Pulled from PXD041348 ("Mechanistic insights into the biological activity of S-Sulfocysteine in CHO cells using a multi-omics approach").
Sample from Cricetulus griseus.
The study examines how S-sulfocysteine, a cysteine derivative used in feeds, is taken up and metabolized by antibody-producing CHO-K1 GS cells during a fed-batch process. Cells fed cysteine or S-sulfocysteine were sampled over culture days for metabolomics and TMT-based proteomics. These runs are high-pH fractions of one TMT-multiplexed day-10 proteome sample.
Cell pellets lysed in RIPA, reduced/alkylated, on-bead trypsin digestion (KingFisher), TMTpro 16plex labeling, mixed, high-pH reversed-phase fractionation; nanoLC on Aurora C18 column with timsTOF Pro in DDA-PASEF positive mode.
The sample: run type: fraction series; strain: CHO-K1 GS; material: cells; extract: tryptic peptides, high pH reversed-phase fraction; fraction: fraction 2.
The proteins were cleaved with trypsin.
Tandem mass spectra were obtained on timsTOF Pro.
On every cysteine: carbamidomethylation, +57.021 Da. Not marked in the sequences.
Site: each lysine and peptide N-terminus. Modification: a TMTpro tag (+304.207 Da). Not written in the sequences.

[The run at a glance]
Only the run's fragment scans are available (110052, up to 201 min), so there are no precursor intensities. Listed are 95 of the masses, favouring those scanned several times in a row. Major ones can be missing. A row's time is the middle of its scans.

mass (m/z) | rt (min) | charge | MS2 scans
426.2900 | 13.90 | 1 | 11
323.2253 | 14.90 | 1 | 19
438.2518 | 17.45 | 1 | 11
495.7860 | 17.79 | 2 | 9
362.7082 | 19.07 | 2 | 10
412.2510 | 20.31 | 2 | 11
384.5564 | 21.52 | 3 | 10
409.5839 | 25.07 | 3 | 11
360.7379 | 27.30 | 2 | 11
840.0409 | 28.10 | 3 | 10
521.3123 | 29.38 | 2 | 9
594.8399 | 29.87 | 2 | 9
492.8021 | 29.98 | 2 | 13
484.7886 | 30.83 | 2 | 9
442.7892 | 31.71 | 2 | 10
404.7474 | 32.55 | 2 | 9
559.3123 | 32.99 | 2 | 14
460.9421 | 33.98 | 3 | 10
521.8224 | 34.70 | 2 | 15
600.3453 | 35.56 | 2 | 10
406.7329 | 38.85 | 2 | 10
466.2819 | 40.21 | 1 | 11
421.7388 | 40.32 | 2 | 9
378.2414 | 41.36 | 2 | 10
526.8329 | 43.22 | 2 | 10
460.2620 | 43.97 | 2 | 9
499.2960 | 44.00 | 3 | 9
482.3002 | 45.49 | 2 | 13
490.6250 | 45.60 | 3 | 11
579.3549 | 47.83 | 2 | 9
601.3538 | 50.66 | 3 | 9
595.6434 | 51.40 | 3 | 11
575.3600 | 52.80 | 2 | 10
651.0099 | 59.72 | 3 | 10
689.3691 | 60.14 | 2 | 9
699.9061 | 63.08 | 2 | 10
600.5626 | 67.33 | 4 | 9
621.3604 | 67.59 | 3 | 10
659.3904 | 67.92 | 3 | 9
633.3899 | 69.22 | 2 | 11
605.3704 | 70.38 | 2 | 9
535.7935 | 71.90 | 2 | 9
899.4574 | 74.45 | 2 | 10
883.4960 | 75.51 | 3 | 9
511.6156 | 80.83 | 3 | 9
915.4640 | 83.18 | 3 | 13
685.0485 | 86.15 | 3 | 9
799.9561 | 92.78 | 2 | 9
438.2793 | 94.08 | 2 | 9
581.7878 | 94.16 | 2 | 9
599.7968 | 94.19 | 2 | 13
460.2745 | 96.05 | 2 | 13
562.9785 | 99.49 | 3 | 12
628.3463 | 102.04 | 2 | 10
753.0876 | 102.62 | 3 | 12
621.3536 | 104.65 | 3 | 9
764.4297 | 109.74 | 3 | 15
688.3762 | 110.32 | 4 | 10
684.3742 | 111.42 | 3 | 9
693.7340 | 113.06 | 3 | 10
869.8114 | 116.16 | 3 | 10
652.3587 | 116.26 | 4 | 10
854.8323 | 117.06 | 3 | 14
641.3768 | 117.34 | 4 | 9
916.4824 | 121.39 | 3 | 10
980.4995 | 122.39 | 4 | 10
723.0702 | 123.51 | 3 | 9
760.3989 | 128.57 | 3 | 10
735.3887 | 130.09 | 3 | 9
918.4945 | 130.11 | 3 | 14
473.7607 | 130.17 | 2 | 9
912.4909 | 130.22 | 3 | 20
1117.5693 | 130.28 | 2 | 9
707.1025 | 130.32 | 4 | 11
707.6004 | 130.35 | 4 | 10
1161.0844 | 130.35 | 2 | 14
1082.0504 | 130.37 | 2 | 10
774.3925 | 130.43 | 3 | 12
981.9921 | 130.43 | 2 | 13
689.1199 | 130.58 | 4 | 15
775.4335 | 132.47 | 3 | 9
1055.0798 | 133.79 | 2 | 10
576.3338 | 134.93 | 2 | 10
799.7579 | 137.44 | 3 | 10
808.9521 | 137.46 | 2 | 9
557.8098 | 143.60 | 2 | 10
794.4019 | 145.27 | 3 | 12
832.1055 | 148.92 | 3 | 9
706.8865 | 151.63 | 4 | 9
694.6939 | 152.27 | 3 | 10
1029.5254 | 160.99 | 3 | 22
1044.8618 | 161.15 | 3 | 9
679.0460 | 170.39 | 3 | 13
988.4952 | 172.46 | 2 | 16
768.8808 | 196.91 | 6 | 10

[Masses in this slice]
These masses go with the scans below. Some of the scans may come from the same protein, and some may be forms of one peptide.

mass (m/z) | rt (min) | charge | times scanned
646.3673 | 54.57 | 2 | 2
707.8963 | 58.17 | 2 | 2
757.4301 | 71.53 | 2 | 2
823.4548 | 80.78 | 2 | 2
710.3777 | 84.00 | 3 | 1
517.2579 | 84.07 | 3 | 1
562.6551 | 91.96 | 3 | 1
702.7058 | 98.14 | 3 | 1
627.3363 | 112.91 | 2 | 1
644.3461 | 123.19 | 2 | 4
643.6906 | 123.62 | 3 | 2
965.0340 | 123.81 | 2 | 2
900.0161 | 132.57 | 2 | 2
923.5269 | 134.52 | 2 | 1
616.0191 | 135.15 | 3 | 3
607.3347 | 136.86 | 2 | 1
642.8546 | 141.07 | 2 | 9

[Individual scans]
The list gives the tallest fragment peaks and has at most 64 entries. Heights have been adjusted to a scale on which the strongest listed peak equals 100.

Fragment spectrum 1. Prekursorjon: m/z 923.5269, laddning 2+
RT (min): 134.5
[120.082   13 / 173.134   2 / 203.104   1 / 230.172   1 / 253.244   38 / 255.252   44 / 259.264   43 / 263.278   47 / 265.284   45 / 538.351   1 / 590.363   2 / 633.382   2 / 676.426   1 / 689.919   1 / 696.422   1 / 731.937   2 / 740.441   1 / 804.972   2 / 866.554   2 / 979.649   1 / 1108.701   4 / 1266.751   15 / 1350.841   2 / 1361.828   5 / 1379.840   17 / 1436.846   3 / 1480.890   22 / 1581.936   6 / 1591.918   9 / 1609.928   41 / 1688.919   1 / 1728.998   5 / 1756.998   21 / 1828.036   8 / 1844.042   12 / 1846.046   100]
Sequences that fit:
* EKLEASITEFA | confident
From: Thioredoxin (Txn, A0A8C2LND3)
Assignments:
[120.082   13 [immonium F] / 173.134   2 [none] / 203.104   1 [none] / 230.172   1 [none] / 253.244   38 [none] / 255.252   44 [none] / 259.264   43 [none] / 263.278   47 [none] / 265.284   45 [none] / 538.351   1 [none] / 590.363   2 [b5^2+] / 633.382   2 [none] / 676.426   1 [none] / 689.919   1 [none] / 696.422   1 [none] / 731.937   2 [b8-H2O^2+] / 740.441   1 [none] / 804.972   2 [none] / 866.554   2 [b2] / 979.649   1 [b3] / 1108.701   4 [b4] / 1266.751   15 [b6] / 1350.841   2 [none] / 1361.828   5 [b7-H2O] / 1379.840   17 [b7] / 1436.846   3 [none] / 1480.890   22 [b8] / 1581.936   6 [a9] / 1591.918   9 [b9-H2O] / 1609.928   41 [b9] / 1688.919   1 [none] / 1728.998   5 [a10] / 1756.998   21 [b10] / 1828.036   8 [none] / 1844.042   12 [none] / 1846.046   100 [precursor]]

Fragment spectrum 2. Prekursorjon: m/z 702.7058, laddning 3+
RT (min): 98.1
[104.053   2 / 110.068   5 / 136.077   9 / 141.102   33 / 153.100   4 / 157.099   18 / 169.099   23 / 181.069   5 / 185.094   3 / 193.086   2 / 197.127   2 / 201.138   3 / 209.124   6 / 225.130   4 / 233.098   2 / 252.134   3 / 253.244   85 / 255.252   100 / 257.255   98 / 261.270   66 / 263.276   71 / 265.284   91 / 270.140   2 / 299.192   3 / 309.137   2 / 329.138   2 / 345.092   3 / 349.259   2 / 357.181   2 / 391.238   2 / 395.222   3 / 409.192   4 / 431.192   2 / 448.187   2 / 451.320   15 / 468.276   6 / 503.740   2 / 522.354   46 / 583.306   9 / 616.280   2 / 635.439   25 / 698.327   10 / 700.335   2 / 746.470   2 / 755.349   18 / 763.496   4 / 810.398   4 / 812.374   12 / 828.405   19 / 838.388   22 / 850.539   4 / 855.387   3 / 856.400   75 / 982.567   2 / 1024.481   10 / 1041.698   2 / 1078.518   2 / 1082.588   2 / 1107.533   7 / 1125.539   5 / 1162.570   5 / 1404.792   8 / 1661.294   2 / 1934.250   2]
Sequences that fit:
* YDDGTPATMSQIAK | confident
From: Cytochrome c1, heme protein, mitochondrial (LOC100766032, A0A8C2M4Y2)
Assignments:
[104.053   2 [immonium M] / 110.068   5 [none] / 136.077   9 [immonium Y] / 141.102   33 [none] / 153.100   4 [none] / 157.099   18 [none] / 169.099   23 [none] / 181.069   5 [none] / 185.094   3 [none] / 193.086   2 [none] / 197.127   2 [none] / 201.138   3 [none] / 209.124   6 [none] / 225.130   4 [none] / 233.098   2 [none] / 252.134   3 [none] / 253.244   85 [none] / 255.252   100 [none] / 257.255   98 [none] / 261.270   66 [none] / 263.276   71 [none] / 265.284   91 [none] / 270.140   2 [none] / 299.192   3 [none] / 309.137   2 [none] / 329.138   2 [none] / 345.092   3 [none] / 349.259   2 [none] / 357.181   2 [none] / 391.238   2 [none] / 395.222   3 [none] / 409.192   4 [none] / 431.192   2 [none] / 448.187   2 [TMSQ internal] / 451.320   15 [y1] / 468.276   6 [b1] / 503.740   2 [none] / 522.354   46 [y2] / 583.306   9 [b2] / 616.280   2 [none] / 635.439   25 [y3] / 698.327   10 [b3] / 700.335   2 [none] / 746.470   2 [y4-NH3] / 755.349   18 [b4] / 763.496   4 [y4] / 810.398   4 [none] / 812.374   12 [none] / 828.405   19 [a5] / 838.388   22 [b5-H2O] / 850.539   4 [y5] / 855.387   3 [none] / 856.400   75 [b5] / 982.567   2 [none] / 1024.481   10 [b7] / 1041.698   2 [none] / 1078.518   2 [none] / 1082.588   2 [none] / 1107.533   7 [b8-H2O] / 1125.539   5 [b8] / 1162.570   5 [none] / 1404.792   8 [none] / 1661.294   2 [none] / 1934.250   2 [none]]

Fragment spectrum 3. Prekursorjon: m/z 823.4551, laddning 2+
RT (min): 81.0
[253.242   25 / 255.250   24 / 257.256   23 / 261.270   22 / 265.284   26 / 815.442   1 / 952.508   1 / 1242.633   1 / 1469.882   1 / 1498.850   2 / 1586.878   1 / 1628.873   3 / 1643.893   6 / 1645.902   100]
Sequences that fit:
* VGEFSGANKE | probable
From: Thioredoxin (Txn, A0A8C2LND3)
Assignments:
[253.242   25 [none] / 255.250   24 [none] / 257.256   23 [none] / 261.270   22 [none] / 265.284   26 [none] / 815.442   1 [none] / 952.508   1 [b7] / 1242.633   1 [y9] / 1469.882   1 [none] / 1498.850   2 [b9] / 1586.878   1 [none] / 1628.873   3 [none] / 1643.893   6 [none] / 1645.902   100 [precursor]]

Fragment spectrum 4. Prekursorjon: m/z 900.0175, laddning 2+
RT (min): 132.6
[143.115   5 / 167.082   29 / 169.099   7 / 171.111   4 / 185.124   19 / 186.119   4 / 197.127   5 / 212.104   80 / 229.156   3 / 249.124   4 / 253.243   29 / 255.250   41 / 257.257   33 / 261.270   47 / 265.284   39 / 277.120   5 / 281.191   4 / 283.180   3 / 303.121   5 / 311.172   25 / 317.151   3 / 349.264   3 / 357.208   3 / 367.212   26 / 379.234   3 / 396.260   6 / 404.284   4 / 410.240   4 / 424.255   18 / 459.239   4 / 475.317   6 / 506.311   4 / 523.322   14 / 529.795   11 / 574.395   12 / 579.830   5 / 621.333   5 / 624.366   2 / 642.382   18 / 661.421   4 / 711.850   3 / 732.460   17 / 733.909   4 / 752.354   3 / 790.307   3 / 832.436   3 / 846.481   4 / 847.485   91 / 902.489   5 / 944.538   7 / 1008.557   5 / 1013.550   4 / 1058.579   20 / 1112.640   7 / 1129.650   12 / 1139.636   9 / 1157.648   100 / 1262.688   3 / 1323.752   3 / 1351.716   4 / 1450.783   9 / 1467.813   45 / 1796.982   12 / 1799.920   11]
Sequences that fit:
* VAVSADPNVPNVIVT | confident
From: Rho GDP-dissociation inhibitor 1 (Arhgdia, G3GXB0)
Assignments:
[143.115   5 [none] / 167.082   29 [none] / 169.099   7 [none] / 171.111   4 [none] / 185.124   19 [none] / 186.119   4 [none] / 197.127   5 [none] / 212.104   80 [none] / 229.156   3 [none] / 249.124   4 [none] / 253.243   29 [none] / 255.250   41 [none] / 257.257   33 [none] / 261.270   47 [none] / 265.284   39 [none] / 277.120   5 [none] / 281.191   4 [none] / 283.180   3 [none] / 303.121   5 [none] / 311.172   25 [PNV internal] / 317.151   3 [none] / 349.264   3 [none] / 357.208   3 [none] / 367.212   26 [none] / 379.234   3 [none] / 396.260   6 [none] / 404.284   4 [b1] / 410.240   4 [VPNV internal] / 424.255   18 [PNVI internal] / 459.239   4 [none] / 475.317   6 [b2] / 506.311   4 [none] / 523.322   14 [PNVIV internal] / 529.795   11 [none] / 574.395   12 [none] / 579.830   5 [none] / 621.333   5 [PNVPNV internal] / 624.366   2 [y6-H2O] / 642.382   18 [y6] / 661.421   4 [b4] / 711.850   3 [none] / 732.460   17 [b5] / 733.909   4 [none] / 752.354   3 [none] / 790.307   3 [none] / 832.436   3 [none] / 846.481   4 [none] / 847.485   91 [b6] / 902.489   5 [none] / 944.538   7 [b7] / 1008.557   5 [none] / 1013.550   4 [none] / 1058.579   20 [b8] / 1112.640   7 [none] / 1129.650   12 [a9] / 1139.636   9 [b9-H2O] / 1157.648   100 [b9] / 1262.688   3 [none] / 1323.752   3 [none] / 1351.716   4 [b11-NH3] / 1450.783   9 [b12-NH3] / 1467.813   45 [b12] / 1796.982   12 [none] / 1799.920   11 [none]]

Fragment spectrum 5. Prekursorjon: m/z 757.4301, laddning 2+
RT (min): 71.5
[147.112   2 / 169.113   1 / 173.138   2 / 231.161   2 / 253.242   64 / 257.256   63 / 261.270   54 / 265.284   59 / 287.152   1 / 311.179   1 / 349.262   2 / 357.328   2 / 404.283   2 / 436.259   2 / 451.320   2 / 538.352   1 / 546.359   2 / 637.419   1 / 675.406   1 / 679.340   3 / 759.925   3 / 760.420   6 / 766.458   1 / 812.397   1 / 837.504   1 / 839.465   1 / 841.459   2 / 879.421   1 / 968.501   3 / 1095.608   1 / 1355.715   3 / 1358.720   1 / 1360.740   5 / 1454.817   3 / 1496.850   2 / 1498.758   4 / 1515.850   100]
Sequences that fit:
* VAAECEVK | possible
From: Thioredoxin (Txn, A0A8C2LND3), if the peptide is right
Assignments:
[147.112   2 [none] / 169.113   1 [none] / 173.138   2 [none] / 231.161   2 [none] / 253.242   64 [none] / 257.256   63 [none] / 261.270   54 [none] / 265.284   59 [none] / 287.152   1 [none] / 311.179   1 [none] / 349.262   2 [none] / 357.328   2 [none] / 404.283   2 [b1] / 436.259   2 [none] / 451.320   2 [y1] / 538.352   1 [none] / 546.359   2 [b3] / 637.419   1 [none] / 675.406   1 [b4] / 679.340   3 [none] / 759.925   3 [none] / 760.420   6 [none] / 766.458   1 [none] / 812.397   1 [none] / 837.504   1 [none] / 839.465   1 [y4] / 841.459   2 [none] / 879.421   1 [none] / 968.501   3 [y5] / 1095.608   1 [none] / 1355.715   3 [none] / 1358.720   1 [none] / 1360.740   5 [none] / 1454.817   3 [none] / 1496.850   2 [none] / 1498.758   4 [none] / 1515.850   100 [none]]

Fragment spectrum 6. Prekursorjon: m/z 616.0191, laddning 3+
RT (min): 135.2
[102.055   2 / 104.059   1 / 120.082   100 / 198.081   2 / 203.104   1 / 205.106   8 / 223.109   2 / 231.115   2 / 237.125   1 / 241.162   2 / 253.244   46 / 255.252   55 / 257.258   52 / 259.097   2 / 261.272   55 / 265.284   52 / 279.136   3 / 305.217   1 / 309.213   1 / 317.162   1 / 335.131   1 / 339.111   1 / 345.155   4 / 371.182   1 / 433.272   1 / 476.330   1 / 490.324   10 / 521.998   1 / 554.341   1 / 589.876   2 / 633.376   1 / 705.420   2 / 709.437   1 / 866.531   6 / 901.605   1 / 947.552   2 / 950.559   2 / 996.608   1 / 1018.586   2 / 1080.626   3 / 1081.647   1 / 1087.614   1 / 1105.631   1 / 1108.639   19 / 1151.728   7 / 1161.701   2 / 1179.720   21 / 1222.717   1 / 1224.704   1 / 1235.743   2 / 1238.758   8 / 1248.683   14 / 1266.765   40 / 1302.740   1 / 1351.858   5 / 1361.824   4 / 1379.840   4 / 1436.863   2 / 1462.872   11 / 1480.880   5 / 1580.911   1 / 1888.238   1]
The same neutral mass as scan 1, in a different charge state. Shared peaks include scan 1's b6, b7 and b8.
Sequences that fit:
* EKLEASITEFA | confident
From: Thioredoxin (Txn, A0A8C2LND3)
Assignments:
[102.055   2 [immonium E] / 104.059   1 [none] / 120.082   100 [immonium F] / 198.081   2 [none] / 203.104   1 [none] / 205.106   8 [none] / 223.109   2 [none] / 231.115   2 [none] / 237.125   1 [y2] / 241.162   2 [none] / 253.244   46 [none] / 255.252   55 [none] / 257.258   52 [none] / 259.097   2 [none] / 261.272   55 [none] / 265.284   52 [none] / 279.136   3 [none] / 305.217   1 [none] / 309.213   1 [none] / 317.162   1 [none] / 335.131   1 [none] / 339.111   1 [none] / 345.155   4 [none] / 371.182   1 [none] / 433.272   1 [none] / 476.330   1 [none] / 490.324   10 [b3^2+] / 521.998   1 [none] / 554.341   1 [none] / 589.876   2 [none] / 633.376   1 [none] / 705.420   2 [none] / 709.437   1 [none] / 866.531   6 [none] / 901.605   1 [none] / 947.552   2 [none] / 950.559   2 [none] / 996.608   1 [none] / 1018.586   2 [none] / 1080.626   3 [none] / 1081.647   1 [none] / 1087.614   1 [none] / 1105.631   1 [none] / 1108.639   19 [none] / 1151.728   7 [a5] / 1161.701   2 [b5-H2O] / 1179.720   21 [b5] / 1222.717   1 [none] / 1224.704   1 [none] / 1235.743   2 [none] / 1238.758   8 [a6] / 1248.683   14 [none] / 1266.765   40 [b6] / 1302.740   1 [none] / 1351.858   5 [none] / 1361.824   4 [b7-H2O] / 1379.840   4 [b7] / 1436.863   2 [none] / 1462.872   11 [b8-H2O] / 1480.880   5 [b8] / 1580.911   1 [none] / 1888.238   1 [none]]

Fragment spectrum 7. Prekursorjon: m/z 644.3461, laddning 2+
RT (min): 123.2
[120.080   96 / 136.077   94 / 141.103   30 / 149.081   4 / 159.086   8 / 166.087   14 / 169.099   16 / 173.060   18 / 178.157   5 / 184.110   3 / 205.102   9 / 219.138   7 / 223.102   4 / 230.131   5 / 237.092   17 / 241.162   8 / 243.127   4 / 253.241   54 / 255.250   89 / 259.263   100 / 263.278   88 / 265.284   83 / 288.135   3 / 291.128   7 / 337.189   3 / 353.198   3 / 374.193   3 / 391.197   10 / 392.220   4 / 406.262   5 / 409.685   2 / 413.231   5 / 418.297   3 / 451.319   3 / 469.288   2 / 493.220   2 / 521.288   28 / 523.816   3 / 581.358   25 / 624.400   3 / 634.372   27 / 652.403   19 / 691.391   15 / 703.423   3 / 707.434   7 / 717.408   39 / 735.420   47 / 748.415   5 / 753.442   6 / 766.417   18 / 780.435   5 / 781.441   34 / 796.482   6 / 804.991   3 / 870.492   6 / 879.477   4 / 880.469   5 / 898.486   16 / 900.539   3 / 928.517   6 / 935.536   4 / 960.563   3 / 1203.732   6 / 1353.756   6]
Sequences that fit:
* TDVATSSRF | likely
From: Uncharacterized protein (I79_022579, G3IFQ6), if the peptide is right
Assignments:
[120.080   96 [immonium F] / 136.077   94 [none] / 141.103   30 [none] / 149.081   4 [none] / 159.086   8 [none] / 166.087   14 [y1] / 169.099   16 [none] / 173.060   18 [none] / 178.157   5 [none] / 184.110   3 [none] / 205.102   9 [none] / 219.138   7 [none] / 223.102   4 [none] / 230.131   5 [none] / 237.092   17 [none] / 241.162   8 [none] / 243.127   4 [none] / 253.241   54 [none] / 255.250   89 [none] / 259.263   100 [none] / 263.278   88 [none] / 265.284   83 [none] / 288.135   3 [none] / 291.128   7 [none] / 337.189   3 [none] / 353.198   3 [none] / 374.193   3 [none] / 391.197   10 [none] / 392.220   4 [none] / 406.262   5 [b1] / 409.685   2 [none] / 413.231   5 [none] / 418.297   3 [none] / 451.319   3 [none] / 469.288   2 [none] / 493.220   2 [none] / 521.288   28 [b2] / 523.816   3 [none] / 581.358   25 [none] / 624.400   3 [none] / 634.372   27 [none] / 652.403   19 [none] / 691.391   15 [b4] / 703.423   3 [none] / 707.434   7 [none] / 717.408   39 [none] / 735.420   47 [none] / 748.415   5 [none] / 753.442   6 [none] / 766.417   18 [none] / 780.435   5 [none] / 781.441   34 [none] / 796.482   6 [none] / 804.991   3 [none] / 870.492   6 [none] / 879.477   4 [b6] / 880.469   5 [none] / 898.486   16 [none] / 900.539   3 [none] / 928.517   6 [none] / 935.536   4 [none] / 960.563   3 [none] / 1203.732   6 [none] / 1353.756   6 [none]]

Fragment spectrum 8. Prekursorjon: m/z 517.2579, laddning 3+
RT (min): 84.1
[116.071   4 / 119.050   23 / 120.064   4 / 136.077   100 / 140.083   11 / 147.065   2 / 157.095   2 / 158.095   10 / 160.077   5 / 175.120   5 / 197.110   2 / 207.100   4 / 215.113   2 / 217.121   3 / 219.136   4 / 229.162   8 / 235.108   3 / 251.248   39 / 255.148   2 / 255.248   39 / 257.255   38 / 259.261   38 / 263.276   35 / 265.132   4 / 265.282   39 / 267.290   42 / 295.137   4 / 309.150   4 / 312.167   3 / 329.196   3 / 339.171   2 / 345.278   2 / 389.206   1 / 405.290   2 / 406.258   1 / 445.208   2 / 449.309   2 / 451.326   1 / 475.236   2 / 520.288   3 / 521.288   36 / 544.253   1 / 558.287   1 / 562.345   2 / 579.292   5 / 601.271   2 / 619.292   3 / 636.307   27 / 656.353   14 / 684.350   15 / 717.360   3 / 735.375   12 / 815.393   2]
Sequences that fit:
* TDYMVGSYGPR | confident
From: Rho GDP-dissociation inhibitor 1 (Arhgdia, G3GXB0)
Assignments:
[116.071   4 [none] / 119.050   23 [none] / 120.064   4 [none] / 136.077   100 [immonium Y] / 140.083   11 [none] / 147.065   2 [none] / 157.095   2 [none] / 158.095   10 [y1-NH3] / 160.077   5 [none] / 175.120   5 [y1] / 197.110   2 [none] / 207.100   4 [none] / 215.113   2 [none] / 217.121   3 [none] / 219.136   4 [none] / 229.162   8 [none] / 235.108   3 [none] / 251.248   39 [none] / 255.148   2 [y2-NH3] / 255.248   39 [none] / 257.255   38 [none] / 259.261   38 [none] / 263.276   35 [none] / 265.132   4 [none] / 265.282   39 [none] / 267.290   42 [none] / 295.137   4 [none] / 309.150   4 [none] / 312.167   3 [y3-NH3] / 329.196   3 [y3] / 339.171   2 [none] / 345.278   2 [none] / 389.206   1 [none] / 405.290   2 [none] / 406.258   1 [b1] / 445.208   2 [none] / 449.309   2 [none] / 451.326   1 [none] / 475.236   2 [y4-NH3] / 520.288   3 [none] / 521.288   36 [b2] / 544.253   1 [none] / 558.287   1 [none] / 562.345   2 [none] / 579.292   5 [y5] / 601.271   2 [none] / 619.292   3 [y6-NH3] / 636.307   27 [y6] / 656.353   14 [a3] / 684.350   15 [b3] / 717.360   3 [y7-H2O] / 735.375   12 [y7] / 815.393   2 [b4]]

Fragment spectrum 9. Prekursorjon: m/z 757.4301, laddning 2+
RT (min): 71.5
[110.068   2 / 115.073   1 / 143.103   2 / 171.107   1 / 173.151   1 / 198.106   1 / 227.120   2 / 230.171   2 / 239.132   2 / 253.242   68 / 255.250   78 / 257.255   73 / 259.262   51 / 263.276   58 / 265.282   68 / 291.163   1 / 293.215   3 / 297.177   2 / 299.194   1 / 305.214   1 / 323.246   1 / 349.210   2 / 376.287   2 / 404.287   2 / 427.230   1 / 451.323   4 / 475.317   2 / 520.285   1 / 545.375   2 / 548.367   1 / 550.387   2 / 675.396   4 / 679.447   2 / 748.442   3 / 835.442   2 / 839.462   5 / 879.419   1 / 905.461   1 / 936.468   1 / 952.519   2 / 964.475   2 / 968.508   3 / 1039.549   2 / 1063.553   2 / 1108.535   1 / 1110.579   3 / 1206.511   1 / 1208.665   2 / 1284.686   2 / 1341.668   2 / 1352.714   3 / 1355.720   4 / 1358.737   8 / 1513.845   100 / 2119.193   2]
Sequences that fit:
* VAAECEVK | probable
From: Thioredoxin (Txn, A0A8C2LND3)
Assignments:
[110.068   2 [none] / 115.073   1 [none] / 143.103   2 [none] / 171.107   1 [none] / 173.151   1 [none] / 198.106   1 [none] / 227.120   2 [none] / 230.171   2 [none] / 239.132   2 [none] / 253.242   68 [none] / 255.250   78 [none] / 257.255   73 [none] / 259.262   51 [none] / 263.276   58 [none] / 265.282   68 [none] / 291.163   1 [none] / 293.215   3 [none] / 297.177   2 [none] / 299.194   1 [none] / 305.214   1 [cleaved tag] / 323.246   1 [none] / 349.210   2 [none] / 376.287   2 [a1] / 404.287   2 [b1] / 427.230   1 [none] / 451.323   4 [y1] / 475.317   2 [b2] / 520.285   1 [none] / 545.375   2 [none] / 548.367   1 [none] / 550.387   2 [y2] / 675.396   4 [b4] / 679.447   2 [none] / 748.442   3 [none] / 835.442   2 [b5] / 839.462   5 [y4] / 879.419   1 [none] / 905.461   1 [none] / 936.468   1 [none] / 952.519   2 [none] / 964.475   2 [b6] / 968.508   3 [y5] / 1039.549   2 [y6] / 1063.553   2 [b7] / 1108.535   1 [none] / 1110.579   3 [y7] / 1206.511   1 [none] / 1208.665   2 [none] / 1284.686   2 [none] / 1341.668   2 [none] / 1352.714   3 [none] / 1355.720   4 [none] / 1358.737   8 [none] / 1513.845   100 [none] / 2119.193   2 [none]]

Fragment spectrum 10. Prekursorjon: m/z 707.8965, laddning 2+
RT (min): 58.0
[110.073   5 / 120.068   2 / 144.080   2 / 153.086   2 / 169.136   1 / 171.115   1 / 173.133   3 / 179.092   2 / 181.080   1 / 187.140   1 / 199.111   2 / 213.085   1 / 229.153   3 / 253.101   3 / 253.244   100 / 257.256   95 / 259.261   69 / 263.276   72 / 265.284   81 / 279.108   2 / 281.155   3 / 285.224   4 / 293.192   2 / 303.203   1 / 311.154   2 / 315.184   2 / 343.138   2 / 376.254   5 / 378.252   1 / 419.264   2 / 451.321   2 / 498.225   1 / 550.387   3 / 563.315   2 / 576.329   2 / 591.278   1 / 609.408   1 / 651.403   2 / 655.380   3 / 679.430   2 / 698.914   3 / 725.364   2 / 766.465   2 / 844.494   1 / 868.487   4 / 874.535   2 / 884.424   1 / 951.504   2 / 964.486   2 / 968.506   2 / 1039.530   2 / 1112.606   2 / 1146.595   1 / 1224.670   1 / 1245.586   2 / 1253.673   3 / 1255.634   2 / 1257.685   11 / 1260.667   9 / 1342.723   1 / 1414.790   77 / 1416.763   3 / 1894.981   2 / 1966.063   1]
Relative to scan 9, the neutral mass is about 99.07 Da lighter. The peaks in common include that scan's y1, y2, y5 and y6. Moved by the same mass: that scan's b2 to 376.254 (b1 here), b4 to 576.329 (b3 here), b7 to 964.486 (b6 here).
Sequences that fit:
* AAECEVK | likely
From: Thioredoxin (Txn, A0A8C2LND3), if the peptide is right
Assignments:
[110.073   5 [none] / 120.068   2 [none] / 144.080   2 [none] / 153.086   2 [none] / 169.136   1 [none] / 171.115   1 [none] / 173.133   3 [none] / 179.092   2 [none] / 181.080   1 [none] / 187.140   1 [none] / 199.111   2 [none] / 213.085   1 [none] / 229.153   3 [none] / 253.101   3 [none] / 253.244   100 [none] / 257.256   95 [none] / 259.261   69 [none] / 263.276   72 [none] / 265.284   81 [none] / 279.108   2 [none] / 281.155   3 [none] / 285.224   4 [none] / 293.192   2 [none] / 303.203   1 [none] / 311.154   2 [none] / 315.184   2 [none] / 343.138   2 [none] / 376.254   5 [b1] / 378.252   1 [none] / 419.264   2 [none] / 451.321   2 [y1] / 498.225   1 [none] / 550.387   3 [y2] / 563.315   2 [none] / 576.329   2 [b3] / 591.278   1 [none] / 609.408   1 [none] / 651.403   2 [none] / 655.380   3 [none] / 679.430   2 [y3] / 698.914   3 [none] / 725.364   2 [none] / 766.465   2 [none] / 844.494   1 [none] / 868.487   4 [none] / 874.535   2 [none] / 884.424   1 [none] / 951.504   2 [none] / 964.486   2 [b6] / 968.506   2 [y5] / 1039.530   2 [y6] / 1112.606   2 [none] / 1146.595   1 [none] / 1224.670   1 [none] / 1245.586   2 [none] / 1253.673   3 [none] / 1255.634   2 [none] / 1257.685   11 [none] / 1260.667   9 [none] / 1342.723   1 [none] / 1414.790   77 [precursor] / 1416.763   3 [none] / 1894.981   2 [none] / 1966.063   1 [none]]

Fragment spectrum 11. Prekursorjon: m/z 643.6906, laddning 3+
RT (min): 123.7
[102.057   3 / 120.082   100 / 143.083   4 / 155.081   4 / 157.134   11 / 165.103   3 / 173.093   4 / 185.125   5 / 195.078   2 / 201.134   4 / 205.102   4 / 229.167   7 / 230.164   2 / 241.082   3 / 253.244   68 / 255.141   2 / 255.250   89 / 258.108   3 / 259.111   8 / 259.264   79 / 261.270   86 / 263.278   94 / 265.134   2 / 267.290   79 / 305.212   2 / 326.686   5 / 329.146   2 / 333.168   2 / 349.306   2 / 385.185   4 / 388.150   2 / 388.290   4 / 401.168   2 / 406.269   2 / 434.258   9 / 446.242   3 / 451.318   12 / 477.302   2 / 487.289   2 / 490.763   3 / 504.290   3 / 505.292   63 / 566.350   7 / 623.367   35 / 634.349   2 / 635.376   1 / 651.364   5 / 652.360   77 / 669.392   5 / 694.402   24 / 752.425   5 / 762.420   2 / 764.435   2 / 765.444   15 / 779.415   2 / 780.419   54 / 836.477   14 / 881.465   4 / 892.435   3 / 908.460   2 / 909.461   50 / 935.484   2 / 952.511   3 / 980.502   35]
Sequences that fit:
* EAFQEALAAAGDK | confident
From: Thioredoxin (Txn, A0A8C2LND3)
Assignments:
[102.057   3 [none] / 120.082   100 [immonium F] / 143.083   4 [none] / 155.081   4 [none] / 157.134   11 [none] / 165.103   3 [none] / 173.093   4 [none] / 185.125   5 [none] / 195.078   2 [none] / 201.134   4 [none] / 205.102   4 [none] / 229.167   7 [none] / 230.164   2 [none] / 241.082   3 [none] / 253.244   68 [none] / 255.141   2 [none] / 255.250   89 [none] / 258.108   3 [QE internal] / 259.111   8 [none] / 259.264   79 [none] / 261.270   86 [none] / 263.278   94 [none] / 265.134   2 [none] / 267.290   79 [none] / 305.212   2 [cleaved tag] / 326.686   5 [none] / 329.146   2 [QEA internal] / 333.168   2 [none] / 349.306   2 [none] / 385.185   4 [none] / 388.150   2 [none] / 388.290   4 [none] / 401.168   2 [none] / 406.269   2 [none] / 434.258   9 [b1] / 446.242   3 [none] / 451.318   12 [y1] / 477.302   2 [a2] / 487.289   2 [none] / 490.763   3 [none] / 504.290   3 [none] / 505.292   63 [b2] / 566.350   7 [y2] / 623.367   35 [y3] / 634.349   2 [b3-H2O] / 635.376   1 [none] / 651.364   5 [none] / 652.360   77 [b3] / 669.392   5 [none] / 694.402   24 [y4] / 752.425   5 [a4] / 762.420   2 [none] / 764.435   2 [none] / 765.444   15 [y5] / 779.415   2 [none] / 780.419   54 [b4] / 836.477   14 [y6] / 881.465   4 [a5] / 892.435   3 [b5-NH3] / 908.460   2 [none] / 909.461   50 [b5] / 935.484   2 [none] / 952.511   3 [none] / 980.502   35 [b6]]

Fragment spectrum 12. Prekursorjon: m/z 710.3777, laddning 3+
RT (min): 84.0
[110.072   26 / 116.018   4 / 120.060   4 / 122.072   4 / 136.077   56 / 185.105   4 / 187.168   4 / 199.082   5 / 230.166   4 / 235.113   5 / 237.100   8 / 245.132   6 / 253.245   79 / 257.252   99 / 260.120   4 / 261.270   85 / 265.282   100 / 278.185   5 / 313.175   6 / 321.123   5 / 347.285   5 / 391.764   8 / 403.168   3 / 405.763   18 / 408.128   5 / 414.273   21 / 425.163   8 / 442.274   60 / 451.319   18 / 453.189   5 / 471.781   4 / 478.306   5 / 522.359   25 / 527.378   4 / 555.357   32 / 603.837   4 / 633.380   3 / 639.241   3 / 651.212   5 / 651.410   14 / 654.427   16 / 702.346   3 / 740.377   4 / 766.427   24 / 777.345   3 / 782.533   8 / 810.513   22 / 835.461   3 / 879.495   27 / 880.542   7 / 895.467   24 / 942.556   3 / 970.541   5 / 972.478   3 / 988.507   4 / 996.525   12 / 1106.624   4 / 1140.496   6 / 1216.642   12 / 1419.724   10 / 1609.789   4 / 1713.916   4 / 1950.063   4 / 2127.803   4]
Sequences that fit:
* HLVGVCYTEDEAK | confident
From: Cytochrome c1, heme protein, mitochondrial (LOC100766032, A0A8C2M4Y2)
Assignments:
[110.072   26 [immonium H] / 116.018   4 [none] / 120.060   4 [none] / 122.072   4 [none] / 136.077   56 [immonium Y] / 185.105   4 [none] / 187.168   4 [none] / 199.082   5 [none] / 230.166   4 [none] / 235.113   5 [none] / 237.100   8 [none] / 245.132   6 [none] / 253.245   79 [none] / 257.252   99 [none] / 260.120   4 [none] / 261.270   85 [none] / 265.282   100 [none] / 278.185   5 [b2^2+] / 313.175   6 [none] / 321.123   5 [none] / 347.285   5 [none] / 391.764   8 [none] / 403.168   3 [none] / 405.763   18 [b5^2+] / 408.128   5 [none] / 414.273   21 [a1] / 425.163   8 [none] / 442.274   60 [b1] / 451.319   18 [y1] / 453.189   5 [none] / 471.781   4 [none] / 478.306   5 [none] / 522.359   25 [y2] / 527.378   4 [none] / 555.357   32 [b2] / 603.837   4 [none] / 633.380   3 [y3-H2O] / 639.241   3 [none] / 651.212   5 [none] / 651.410   14 [y3] / 654.427   16 [b3] / 702.346   3 [none] / 740.377   4 [none] / 766.427   24 [y4] / 777.345   3 [none] / 782.533   8 [none] / 810.513   22 [b5] / 835.461   3 [none] / 879.495   27 [none] / 880.542   7 [none] / 895.467   24 [y5] / 942.556   3 [a6] / 970.541   5 [b6] / 972.478   3 [none] / 988.507   4 [none] / 996.525   12 [y6] / 1106.624   4 [none] / 1140.496   6 [none] / 1216.642   12 [b8-H2O] / 1419.724   10 [none] / 1609.789   4 [none] / 1713.916   4 [none] / 1950.063   4 [none] / 2127.803   4 [none]]

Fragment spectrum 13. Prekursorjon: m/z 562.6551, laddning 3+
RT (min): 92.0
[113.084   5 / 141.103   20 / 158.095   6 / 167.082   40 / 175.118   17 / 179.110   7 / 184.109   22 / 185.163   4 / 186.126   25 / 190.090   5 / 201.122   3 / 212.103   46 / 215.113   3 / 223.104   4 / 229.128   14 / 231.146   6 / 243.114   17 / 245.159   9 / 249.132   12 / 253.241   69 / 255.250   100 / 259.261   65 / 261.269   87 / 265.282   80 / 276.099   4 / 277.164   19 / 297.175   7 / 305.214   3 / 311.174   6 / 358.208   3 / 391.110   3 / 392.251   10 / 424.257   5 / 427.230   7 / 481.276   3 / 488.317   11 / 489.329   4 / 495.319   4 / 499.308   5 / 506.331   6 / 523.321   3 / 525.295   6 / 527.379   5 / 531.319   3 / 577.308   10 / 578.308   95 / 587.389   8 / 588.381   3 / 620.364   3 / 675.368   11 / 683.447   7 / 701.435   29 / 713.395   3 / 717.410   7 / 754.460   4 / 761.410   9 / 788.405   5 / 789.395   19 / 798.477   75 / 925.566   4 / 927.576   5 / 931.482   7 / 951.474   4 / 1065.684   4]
Sequences that fit:
* SADPNVPNVIVTR | confident
From: Rho GDP-dissociation inhibitor 1 (Arhgdia, G3GXB0)
Assignments:
[113.084   5 [none] / 141.103   20 [none] / 158.095   6 [y1-NH3] / 167.082   40 [none] / 175.118   17 [y1] / 179.110   7 [none] / 184.109   22 [none] / 185.163   4 [none] / 186.126   25 [none] / 190.090   5 [none] / 201.122   3 [none] / 212.103   46 [none] / 215.113   3 [none] / 223.104   4 [none] / 229.128   14 [none] / 231.146   6 [none] / 243.114   17 [none] / 245.159   9 [none] / 249.132   12 [none] / 253.241   69 [none] / 255.250   100 [none] / 259.261   65 [none] / 261.269   87 [none] / 265.282   80 [none] / 276.099   4 [none] / 277.164   19 [none] / 297.175   7 [none] / 305.214   3 [cleaved tag] / 311.174   6 [none] / 358.208   3 [y3-NH3] / 391.110   3 [none] / 392.251   10 [b1] / 424.257   5 [PNVI internal] / 427.230   7 [none] / 481.276   3 [none] / 488.317   11 [y4] / 489.329   4 [none] / 495.319   4 [none] / 499.308   5 [none] / 506.331   6 [none] / 523.321   3 [PNVIV internal] / 525.295   6 [none] / 527.379   5 [none] / 531.319   3 [none] / 577.308   10 [none] / 578.308   95 [b3] / 587.389   8 [y5] / 588.381   3 [none] / 620.364   3 [none] / 675.368   11 [b4] / 683.447   7 [none] / 701.435   29 [y6] / 713.395   3 [none] / 717.410   7 [none] / 754.460   4 [none] / 761.410   9 [a5] / 788.405   5 [none] / 789.395   19 [b5] / 798.477   75 [y7] / 925.566   4 [none] / 927.576   5 [none] / 931.482   7 [none] / 951.474   4 [none] / 1065.684   4 [none]]

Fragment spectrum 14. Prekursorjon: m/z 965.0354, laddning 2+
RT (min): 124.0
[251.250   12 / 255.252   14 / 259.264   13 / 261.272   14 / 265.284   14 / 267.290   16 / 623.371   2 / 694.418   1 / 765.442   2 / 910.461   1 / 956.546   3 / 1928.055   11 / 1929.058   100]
The same neutral mass as scan 11, at another charge and at about the same time. Recurring here: scan 11's y3, y4 and y5.
Sequences that fit:
* EAFQEALAAAGDK | probable
From: Thioredoxin (Txn, A0A8C2LND3)
Assignments:
[251.250   12 [none] / 255.252   14 [none] / 259.264   13 [none] / 261.272   14 [none] / 265.284   14 [none] / 267.290   16 [none] / 623.371   2 [y3] / 694.418   1 [y4] / 765.442   2 [y5] / 910.461   1 [none] / 956.546   3 [none] / 1928.055   11 [none] / 1929.058   100 [precursor]]

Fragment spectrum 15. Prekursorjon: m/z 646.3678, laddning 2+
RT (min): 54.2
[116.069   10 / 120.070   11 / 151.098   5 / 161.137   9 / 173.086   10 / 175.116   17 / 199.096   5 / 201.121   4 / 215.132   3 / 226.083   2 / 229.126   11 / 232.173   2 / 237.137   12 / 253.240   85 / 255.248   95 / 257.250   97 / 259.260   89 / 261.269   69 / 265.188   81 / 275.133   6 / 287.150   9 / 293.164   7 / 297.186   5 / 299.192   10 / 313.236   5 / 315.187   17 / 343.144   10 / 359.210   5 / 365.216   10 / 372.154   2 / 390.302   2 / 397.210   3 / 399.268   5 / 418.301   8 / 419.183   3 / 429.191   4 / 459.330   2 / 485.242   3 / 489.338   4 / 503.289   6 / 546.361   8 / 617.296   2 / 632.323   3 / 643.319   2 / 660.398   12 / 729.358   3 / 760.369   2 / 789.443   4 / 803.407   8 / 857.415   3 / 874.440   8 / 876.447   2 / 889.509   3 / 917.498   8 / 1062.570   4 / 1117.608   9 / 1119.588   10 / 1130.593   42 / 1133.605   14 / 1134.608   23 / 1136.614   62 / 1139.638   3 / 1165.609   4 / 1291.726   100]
Sequences that fit:
* LAGNEQVTR | probable
From: Ribosomal RNA processing 1 (Rrp1, A0A3L7IEK8)
Assignments:
[116.069   10 [none] / 120.070   11 [none] / 151.098   5 [none] / 161.137   9 [none] / 173.086   10 [none] / 175.116   17 [y1] / 199.096   5 [none] / 201.121   4 [none] / 215.132   3 [none] / 226.083   2 [none] / 229.126   11 [none] / 232.173   2 [none] / 237.137   12 [none] / 253.240   85 [none] / 255.248   95 [none] / 257.250   97 [none] / 259.260   89 [none] / 261.269   69 [none] / 265.188   81 [none] / 275.133   6 [none] / 287.150   9 [none] / 293.164   7 [none] / 297.186   5 [none] / 299.192   10 [none] / 313.236   5 [none] / 315.187   17 [none] / 343.144   10 [none] / 359.210   5 [none] / 365.216   10 [none] / 372.154   2 [none] / 390.302   2 [a1] / 397.210   3 [none] / 399.268   5 [none] / 418.301   8 [b1] / 419.183   3 [none] / 429.191   4 [none] / 459.330   2 [none] / 485.242   3 [none] / 489.338   4 [b2] / 503.289   6 [y4] / 546.361   8 [b3] / 617.296   2 [none] / 632.323   3 [none] / 643.319   2 [none] / 660.398   12 [b4] / 729.358   3 [y6-NH3] / 760.369   2 [none] / 789.443   4 [b5] / 803.407   8 [y7] / 857.415   3 [y8-NH3] / 874.440   8 [y8] / 876.447   2 [none] / 889.509   3 [a6] / 917.498   8 [b6] / 1062.570   4 [none] / 1117.608   9 [b8] / 1119.588   10 [none] / 1130.593   42 [none] / 1133.605   14 [none] / 1134.608   23 [none] / 1136.614   62 [none] / 1139.638   3 [none] / 1165.609   4 [none] / 1291.726   100 [precursor]]

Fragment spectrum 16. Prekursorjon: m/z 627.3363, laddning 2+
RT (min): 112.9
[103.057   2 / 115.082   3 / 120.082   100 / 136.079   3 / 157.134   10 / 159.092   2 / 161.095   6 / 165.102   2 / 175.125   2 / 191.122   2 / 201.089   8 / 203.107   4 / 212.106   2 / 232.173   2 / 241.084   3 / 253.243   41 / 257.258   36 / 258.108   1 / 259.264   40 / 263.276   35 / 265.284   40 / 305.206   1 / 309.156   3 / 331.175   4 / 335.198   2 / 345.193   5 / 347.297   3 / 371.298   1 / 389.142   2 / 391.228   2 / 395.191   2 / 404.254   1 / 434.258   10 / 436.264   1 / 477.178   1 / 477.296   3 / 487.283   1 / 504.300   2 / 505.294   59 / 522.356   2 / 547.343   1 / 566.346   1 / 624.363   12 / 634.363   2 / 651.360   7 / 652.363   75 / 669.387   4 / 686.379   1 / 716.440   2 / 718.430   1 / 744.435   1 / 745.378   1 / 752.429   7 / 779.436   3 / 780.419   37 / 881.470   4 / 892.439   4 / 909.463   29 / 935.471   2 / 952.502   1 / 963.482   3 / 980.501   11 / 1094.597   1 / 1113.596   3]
Relative to scan 11, the neutral mass is about 675.39 Da lighter. Shared peaks include scan 11's b1, b2, b3, b4, b5 and b6.
Sequences that fit:
* EAFQEALAA | confident
From: Thioredoxin (Txn, A0A8C2LND3)
Assignments:
[103.057   2 [none] / 115.082   3 [none] / 120.082   100 [immonium F] / 136.079   3 [none] / 157.134   10 [none] / 159.092   2 [none] / 161.095   6 [none] / 165.102   2 [none] / 175.125   2 [none] / 191.122   2 [none] / 201.089   8 [EA internal] / 203.107   4 [none] / 212.106   2 [none] / 232.173   2 [none] / 241.084   3 [none] / 253.243   41 [none] / 257.258   36 [none] / 258.108   1 [QE internal] / 259.264   40 [none] / 263.276   35 [none] / 265.284   40 [none] / 305.206   1 [none] / 309.156   3 [none] / 331.175   4 [none] / 335.198   2 [none] / 345.193   5 [none] / 347.297   3 [none] / 371.298   1 [none] / 389.142   2 [none] / 391.228   2 [none] / 395.191   2 [none] / 404.254   1 [none] / 434.258   10 [b1] / 436.264   1 [none] / 477.178   1 [none] / 477.296   3 [a2] / 487.283   1 [b2-H2O] / 504.300   2 [none] / 505.294   59 [b2] / 522.356   2 [none] / 547.343   1 [none] / 566.346   1 [none] / 624.363   12 [a3] / 634.363   2 [none] / 651.360   7 [none] / 652.363   75 [b3] / 669.387   4 [none] / 686.379   1 [none] / 716.440   2 [none] / 718.430   1 [none] / 744.435   1 [none] / 745.378   1 [none] / 752.429   7 [a4] / 779.436   3 [none] / 780.419   37 [b4] / 881.470   4 [a5] / 892.439   4 [b5-NH3] / 909.463   29 [b5] / 935.471   2 [none] / 952.502   1 [a6] / 963.482   3 [b6-NH3] / 980.501   11 [b6] / 1094.597   1 [none] / 1113.596   3 [none]]

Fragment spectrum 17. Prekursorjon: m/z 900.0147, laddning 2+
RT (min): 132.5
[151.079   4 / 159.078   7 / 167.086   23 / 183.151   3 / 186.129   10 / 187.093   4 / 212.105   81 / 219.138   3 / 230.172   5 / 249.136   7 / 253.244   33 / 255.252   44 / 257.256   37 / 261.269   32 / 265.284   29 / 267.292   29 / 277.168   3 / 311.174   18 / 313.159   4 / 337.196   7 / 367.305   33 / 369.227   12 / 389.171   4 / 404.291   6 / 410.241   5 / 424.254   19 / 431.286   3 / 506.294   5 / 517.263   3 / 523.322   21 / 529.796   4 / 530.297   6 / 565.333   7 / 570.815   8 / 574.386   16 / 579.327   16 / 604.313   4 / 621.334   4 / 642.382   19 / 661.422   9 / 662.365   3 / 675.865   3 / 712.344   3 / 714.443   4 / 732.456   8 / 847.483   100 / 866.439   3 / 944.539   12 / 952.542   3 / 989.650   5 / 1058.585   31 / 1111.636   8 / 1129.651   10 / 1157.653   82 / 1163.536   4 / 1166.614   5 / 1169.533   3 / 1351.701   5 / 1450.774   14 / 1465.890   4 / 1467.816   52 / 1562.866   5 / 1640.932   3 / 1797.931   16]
The same precursor as scan 4 and at about the same time. The peaks in common include that scan's b4, b5, b6, b7, b8, b9, b12 and y6.
Sequences that fit:
* VAVSADPNVPNVIVT | confident
From: Rho GDP-dissociation inhibitor 1 (Arhgdia, G3GXB0)
Assignments:
[151.079   4 [none] / 159.078   7 [none] / 167.086   23 [none] / 183.151   3 [none] / 186.129   10 [none] / 187.093   4 [none] / 212.105   81 [none] / 219.138   3 [y2] / 230.172   5 [none] / 249.136   7 [none] / 253.244   33 [none] / 255.252   44 [none] / 257.256   37 [none] / 261.269   32 [none] / 265.284   29 [none] / 267.292   29 [none] / 277.168   3 [none] / 311.174   18 [PNV internal] / 313.159   4 [none] / 337.196   7 [none] / 367.305   33 [none] / 369.227   12 [none] / 389.171   4 [none] / 404.291   6 [none] / 410.241   5 [VPNV internal] / 424.254   19 [PNVI internal] / 431.286   3 [y4] / 506.294   5 [none] / 517.263   3 [none] / 523.322   21 [PNVIV internal] / 529.796   4 [none] / 530.297   6 [none] / 565.333   7 [none] / 570.815   8 [none] / 574.386   16 [b3] / 579.327   16 [none] / 604.313   4 [none] / 621.334   4 [PNVPNV internal] / 642.382   19 [y6] / 661.422   9 [b4] / 662.365   3 [none] / 675.865   3 [none] / 712.344   3 [none] / 714.443   4 [b5-H2O] / 732.456   8 [b5] / 847.483   100 [b6] / 866.439   3 [none] / 944.539   12 [b7] / 952.542   3 [y9] / 989.650   5 [none] / 1058.585   31 [b8] / 1111.636   8 [none] / 1129.651   10 [a9] / 1157.653   82 [b9] / 1163.536   4 [none] / 1166.614   5 [none] / 1169.533   3 [none] / 1351.701   5 [b11-NH3] / 1450.774   14 [b12-NH3] / 1465.890   4 [none] / 1467.816   52 [b12] / 1562.866   5 [b13-H2O] / 1640.932   3 [none] / 1797.931   16 [none]]

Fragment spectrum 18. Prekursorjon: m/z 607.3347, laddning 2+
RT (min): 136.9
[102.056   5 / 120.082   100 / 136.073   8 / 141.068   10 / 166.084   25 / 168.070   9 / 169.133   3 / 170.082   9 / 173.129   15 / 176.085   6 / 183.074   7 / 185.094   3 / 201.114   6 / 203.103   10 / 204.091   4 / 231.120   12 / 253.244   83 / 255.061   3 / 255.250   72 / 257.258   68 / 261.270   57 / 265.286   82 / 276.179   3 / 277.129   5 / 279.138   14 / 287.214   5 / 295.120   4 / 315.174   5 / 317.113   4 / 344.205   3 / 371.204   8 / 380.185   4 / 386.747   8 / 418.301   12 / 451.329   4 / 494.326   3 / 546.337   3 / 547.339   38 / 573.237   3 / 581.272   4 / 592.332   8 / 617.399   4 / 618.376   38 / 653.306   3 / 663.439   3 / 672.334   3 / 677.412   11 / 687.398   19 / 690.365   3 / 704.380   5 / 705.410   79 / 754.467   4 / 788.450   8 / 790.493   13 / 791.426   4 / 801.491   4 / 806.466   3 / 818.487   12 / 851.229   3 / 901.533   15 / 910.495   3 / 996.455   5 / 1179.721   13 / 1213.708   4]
Sequences that fit:
* LEASITEF | confident
From: Thioredoxin (Txn, A0A8C2LND3)
Assignments:
[102.056   5 [immonium E] / 120.082   100 [immonium F] / 136.073   8 [none] / 141.068   10 [none] / 166.084   25 [y1] / 168.070   9 [none] / 169.133   3 [none] / 170.082   9 [none] / 173.129   15 [none] / 176.085   6 [none] / 183.074   7 [none] / 185.094   3 [none] / 201.114   6 [none] / 203.103   10 [none] / 204.091   4 [none] / 231.120   12 [none] / 253.244   83 [none] / 255.061   3 [none] / 255.250   72 [none] / 257.258   68 [none] / 261.270   57 [none] / 265.286   82 [none] / 276.179   3 [none] / 277.129   5 [none] / 279.138   14 [none] / 287.214   5 [none] / 295.120   4 [none] / 315.174   5 [none] / 317.113   4 [none] / 344.205   3 [none] / 371.204   8 [none] / 380.185   4 [none] / 386.747   8 [none] / 418.301   12 [b1] / 451.329   4 [none] / 494.326   3 [none] / 546.337   3 [none] / 547.339   38 [b2] / 573.237   3 [none] / 581.272   4 [none] / 592.332   8 [none] / 617.399   4 [none] / 618.376   38 [b3] / 653.306   3 [none] / 663.439   3 [none] / 672.334   3 [none] / 677.412   11 [a4] / 687.398   19 [b4-H2O] / 690.365   3 [none] / 704.380   5 [none] / 705.410   79 [b4] / 754.467   4 [none] / 788.450   8 [none] / 790.493   13 [a5] / 791.426   4 [none] / 801.491   4 [none] / 806.466   3 [none] / 818.487   12 [b5] / 851.229   3 [none] / 901.533   15 [b6-H2O] / 910.495   3 [none] / 996.455   5 [none] / 1179.721   13 [none] / 1213.708   4 [none]]

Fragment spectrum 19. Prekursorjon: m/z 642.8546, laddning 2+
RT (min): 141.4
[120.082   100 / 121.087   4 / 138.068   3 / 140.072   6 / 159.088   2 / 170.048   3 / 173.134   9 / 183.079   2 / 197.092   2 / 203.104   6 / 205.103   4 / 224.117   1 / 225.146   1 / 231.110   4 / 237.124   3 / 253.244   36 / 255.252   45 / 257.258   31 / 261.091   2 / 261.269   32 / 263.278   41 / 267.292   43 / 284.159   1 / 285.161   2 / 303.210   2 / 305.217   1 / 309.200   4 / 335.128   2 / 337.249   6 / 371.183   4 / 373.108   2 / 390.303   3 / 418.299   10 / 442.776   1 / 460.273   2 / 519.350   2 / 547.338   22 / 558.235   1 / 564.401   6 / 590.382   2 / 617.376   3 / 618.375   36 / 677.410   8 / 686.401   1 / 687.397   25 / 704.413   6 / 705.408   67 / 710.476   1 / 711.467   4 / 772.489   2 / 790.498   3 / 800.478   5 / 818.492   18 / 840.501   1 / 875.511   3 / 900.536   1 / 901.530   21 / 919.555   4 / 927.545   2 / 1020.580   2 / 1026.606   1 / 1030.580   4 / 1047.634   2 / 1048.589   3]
Compared with scan 18, the neutral mass is about 71.04 Da heavier. Recurring here: that scan's b1, b2, b3, b4 and b5. Shifted by that mass: scan 18's y1 to 237.124 (y2 here).
Sequences that fit:
* LEASITEFA | confident
From: Thioredoxin (Txn, A0A8C2LND3)
Assignments:
[120.082   100 [immonium F] / 121.087   4 [immonium F isotope] / 138.068   3 [none] / 140.072   6 [none] / 159.088   2 [none] / 170.048   3 [none] / 173.134   9 [none] / 183.079   2 [none] / 197.092   2 [none] / 203.104   6 [none] / 205.103   4 [none] / 224.117   1 [none] / 225.146   1 [none] / 231.110   4 [none] / 237.124   3 [y2] / 253.244   36 [none] / 255.252   45 [none] / 257.258   31 [none] / 261.091   2 [none] / 261.269   32 [none] / 263.278   41 [none] / 267.292   43 [none] / 284.159   1 [none] / 285.161   2 [none] / 303.210   2 [none] / 305.217   1 [cleaved tag] / 309.200   4 [none] / 335.128   2 [none] / 337.249   6 [none] / 371.183   4 [none] / 373.108   2 [none] / 390.303   3 [a1] / 418.299   10 [b1] / 442.776   1 [none] / 460.273   2 [none] / 519.350   2 [a2] / 547.338   22 [b2] / 558.235   1 [none] / 564.401   6 [none] / 590.382   2 [a3] / 617.376   3 [none] / 618.375   36 [b3] / 677.410   8 [a4] / 686.401   1 [none] / 687.397   25 [b4-H2O] / 704.413   6 [none] / 705.408   67 [b4] / 710.476   1 [none] / 711.467   4 [none] / 772.489   2 [none] / 790.498   3 [a5] / 800.478   5 [b5-H2O] / 818.492   18 [b5] / 840.501   1 [none] / 875.511   3 [none] / 900.536   1 [none] / 901.530   21 [b6-H2O] / 919.555   4 [b6] / 927.545   2 [none] / 1020.580   2 [none] / 1026.606   1 [none] / 1030.580   4 [b7-H2O] / 1047.634   2 [none] / 1048.589   3 [b7]]

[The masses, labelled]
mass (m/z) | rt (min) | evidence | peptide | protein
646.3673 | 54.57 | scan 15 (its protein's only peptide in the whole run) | LAGNEQVTR | Rrp1 (rests on one peptide)
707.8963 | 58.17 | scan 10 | AAECEVK (uncertain) | Txn, if the peptide is right
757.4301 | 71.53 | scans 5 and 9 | VAAECEVK | Txn
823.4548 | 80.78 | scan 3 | VGEFSGANKE | Txn
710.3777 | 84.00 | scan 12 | HLVGVCYTEDEAK | Cytochrome c1, heme protein, mitochondrial (A0A8C2M4Y2)
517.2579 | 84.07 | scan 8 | TDYMVGSYGPR | Arhgdia
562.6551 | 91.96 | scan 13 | SADPNVPNVIVTR | Arhgdia
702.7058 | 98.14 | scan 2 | YDDGTPATMSQIAK | Cytochrome c1, heme protein, mitochondrial (A0A8C2M4Y2)
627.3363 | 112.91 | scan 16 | EAFQEALAA | Txn
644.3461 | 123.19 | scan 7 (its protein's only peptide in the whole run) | TDVATSSRF (uncertain) | Uncharacterized protein (G3IFQ6), if the peptide is right (rests on one peptide)
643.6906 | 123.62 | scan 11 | EAFQEALAAAGDK | Txn
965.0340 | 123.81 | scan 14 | EAFQEALAAAGDK | Txn
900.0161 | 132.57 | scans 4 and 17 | VAVSADPNVPNVIVT | Arhgdia
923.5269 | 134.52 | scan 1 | EKLEASITEFA | Txn
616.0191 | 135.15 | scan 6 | EKLEASITEFA | Txn
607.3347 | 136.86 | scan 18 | LEASITEF | Txn
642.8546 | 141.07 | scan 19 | LEASITEFA | Txn

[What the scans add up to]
- Scans 1, 3, 6, 9, 11, 14, 16, 18 and 19: 7 peptides of Thioredoxin (Txn, A0A8C2LND3). These scans cover residues 9-21, 65-72 and 86-105 of its 105 residues. Scans 5 and 10 may belong here too.
- Scans 2 and 12: 2 peptides of Cytochrome c1, heme protein, mitochondrial (LOC100766032, A0A8C2M4Y2). These scans cover residues 134-146 and 255-268 of its 325 residues.
- Scans 4, 8, 13 and 17: 3 peptides of Rho GDP-dissociation inhibitor 1 (Arhgdia, G3GXB0). These scans cover residues 59-74 and 142-152 of its 204 residues.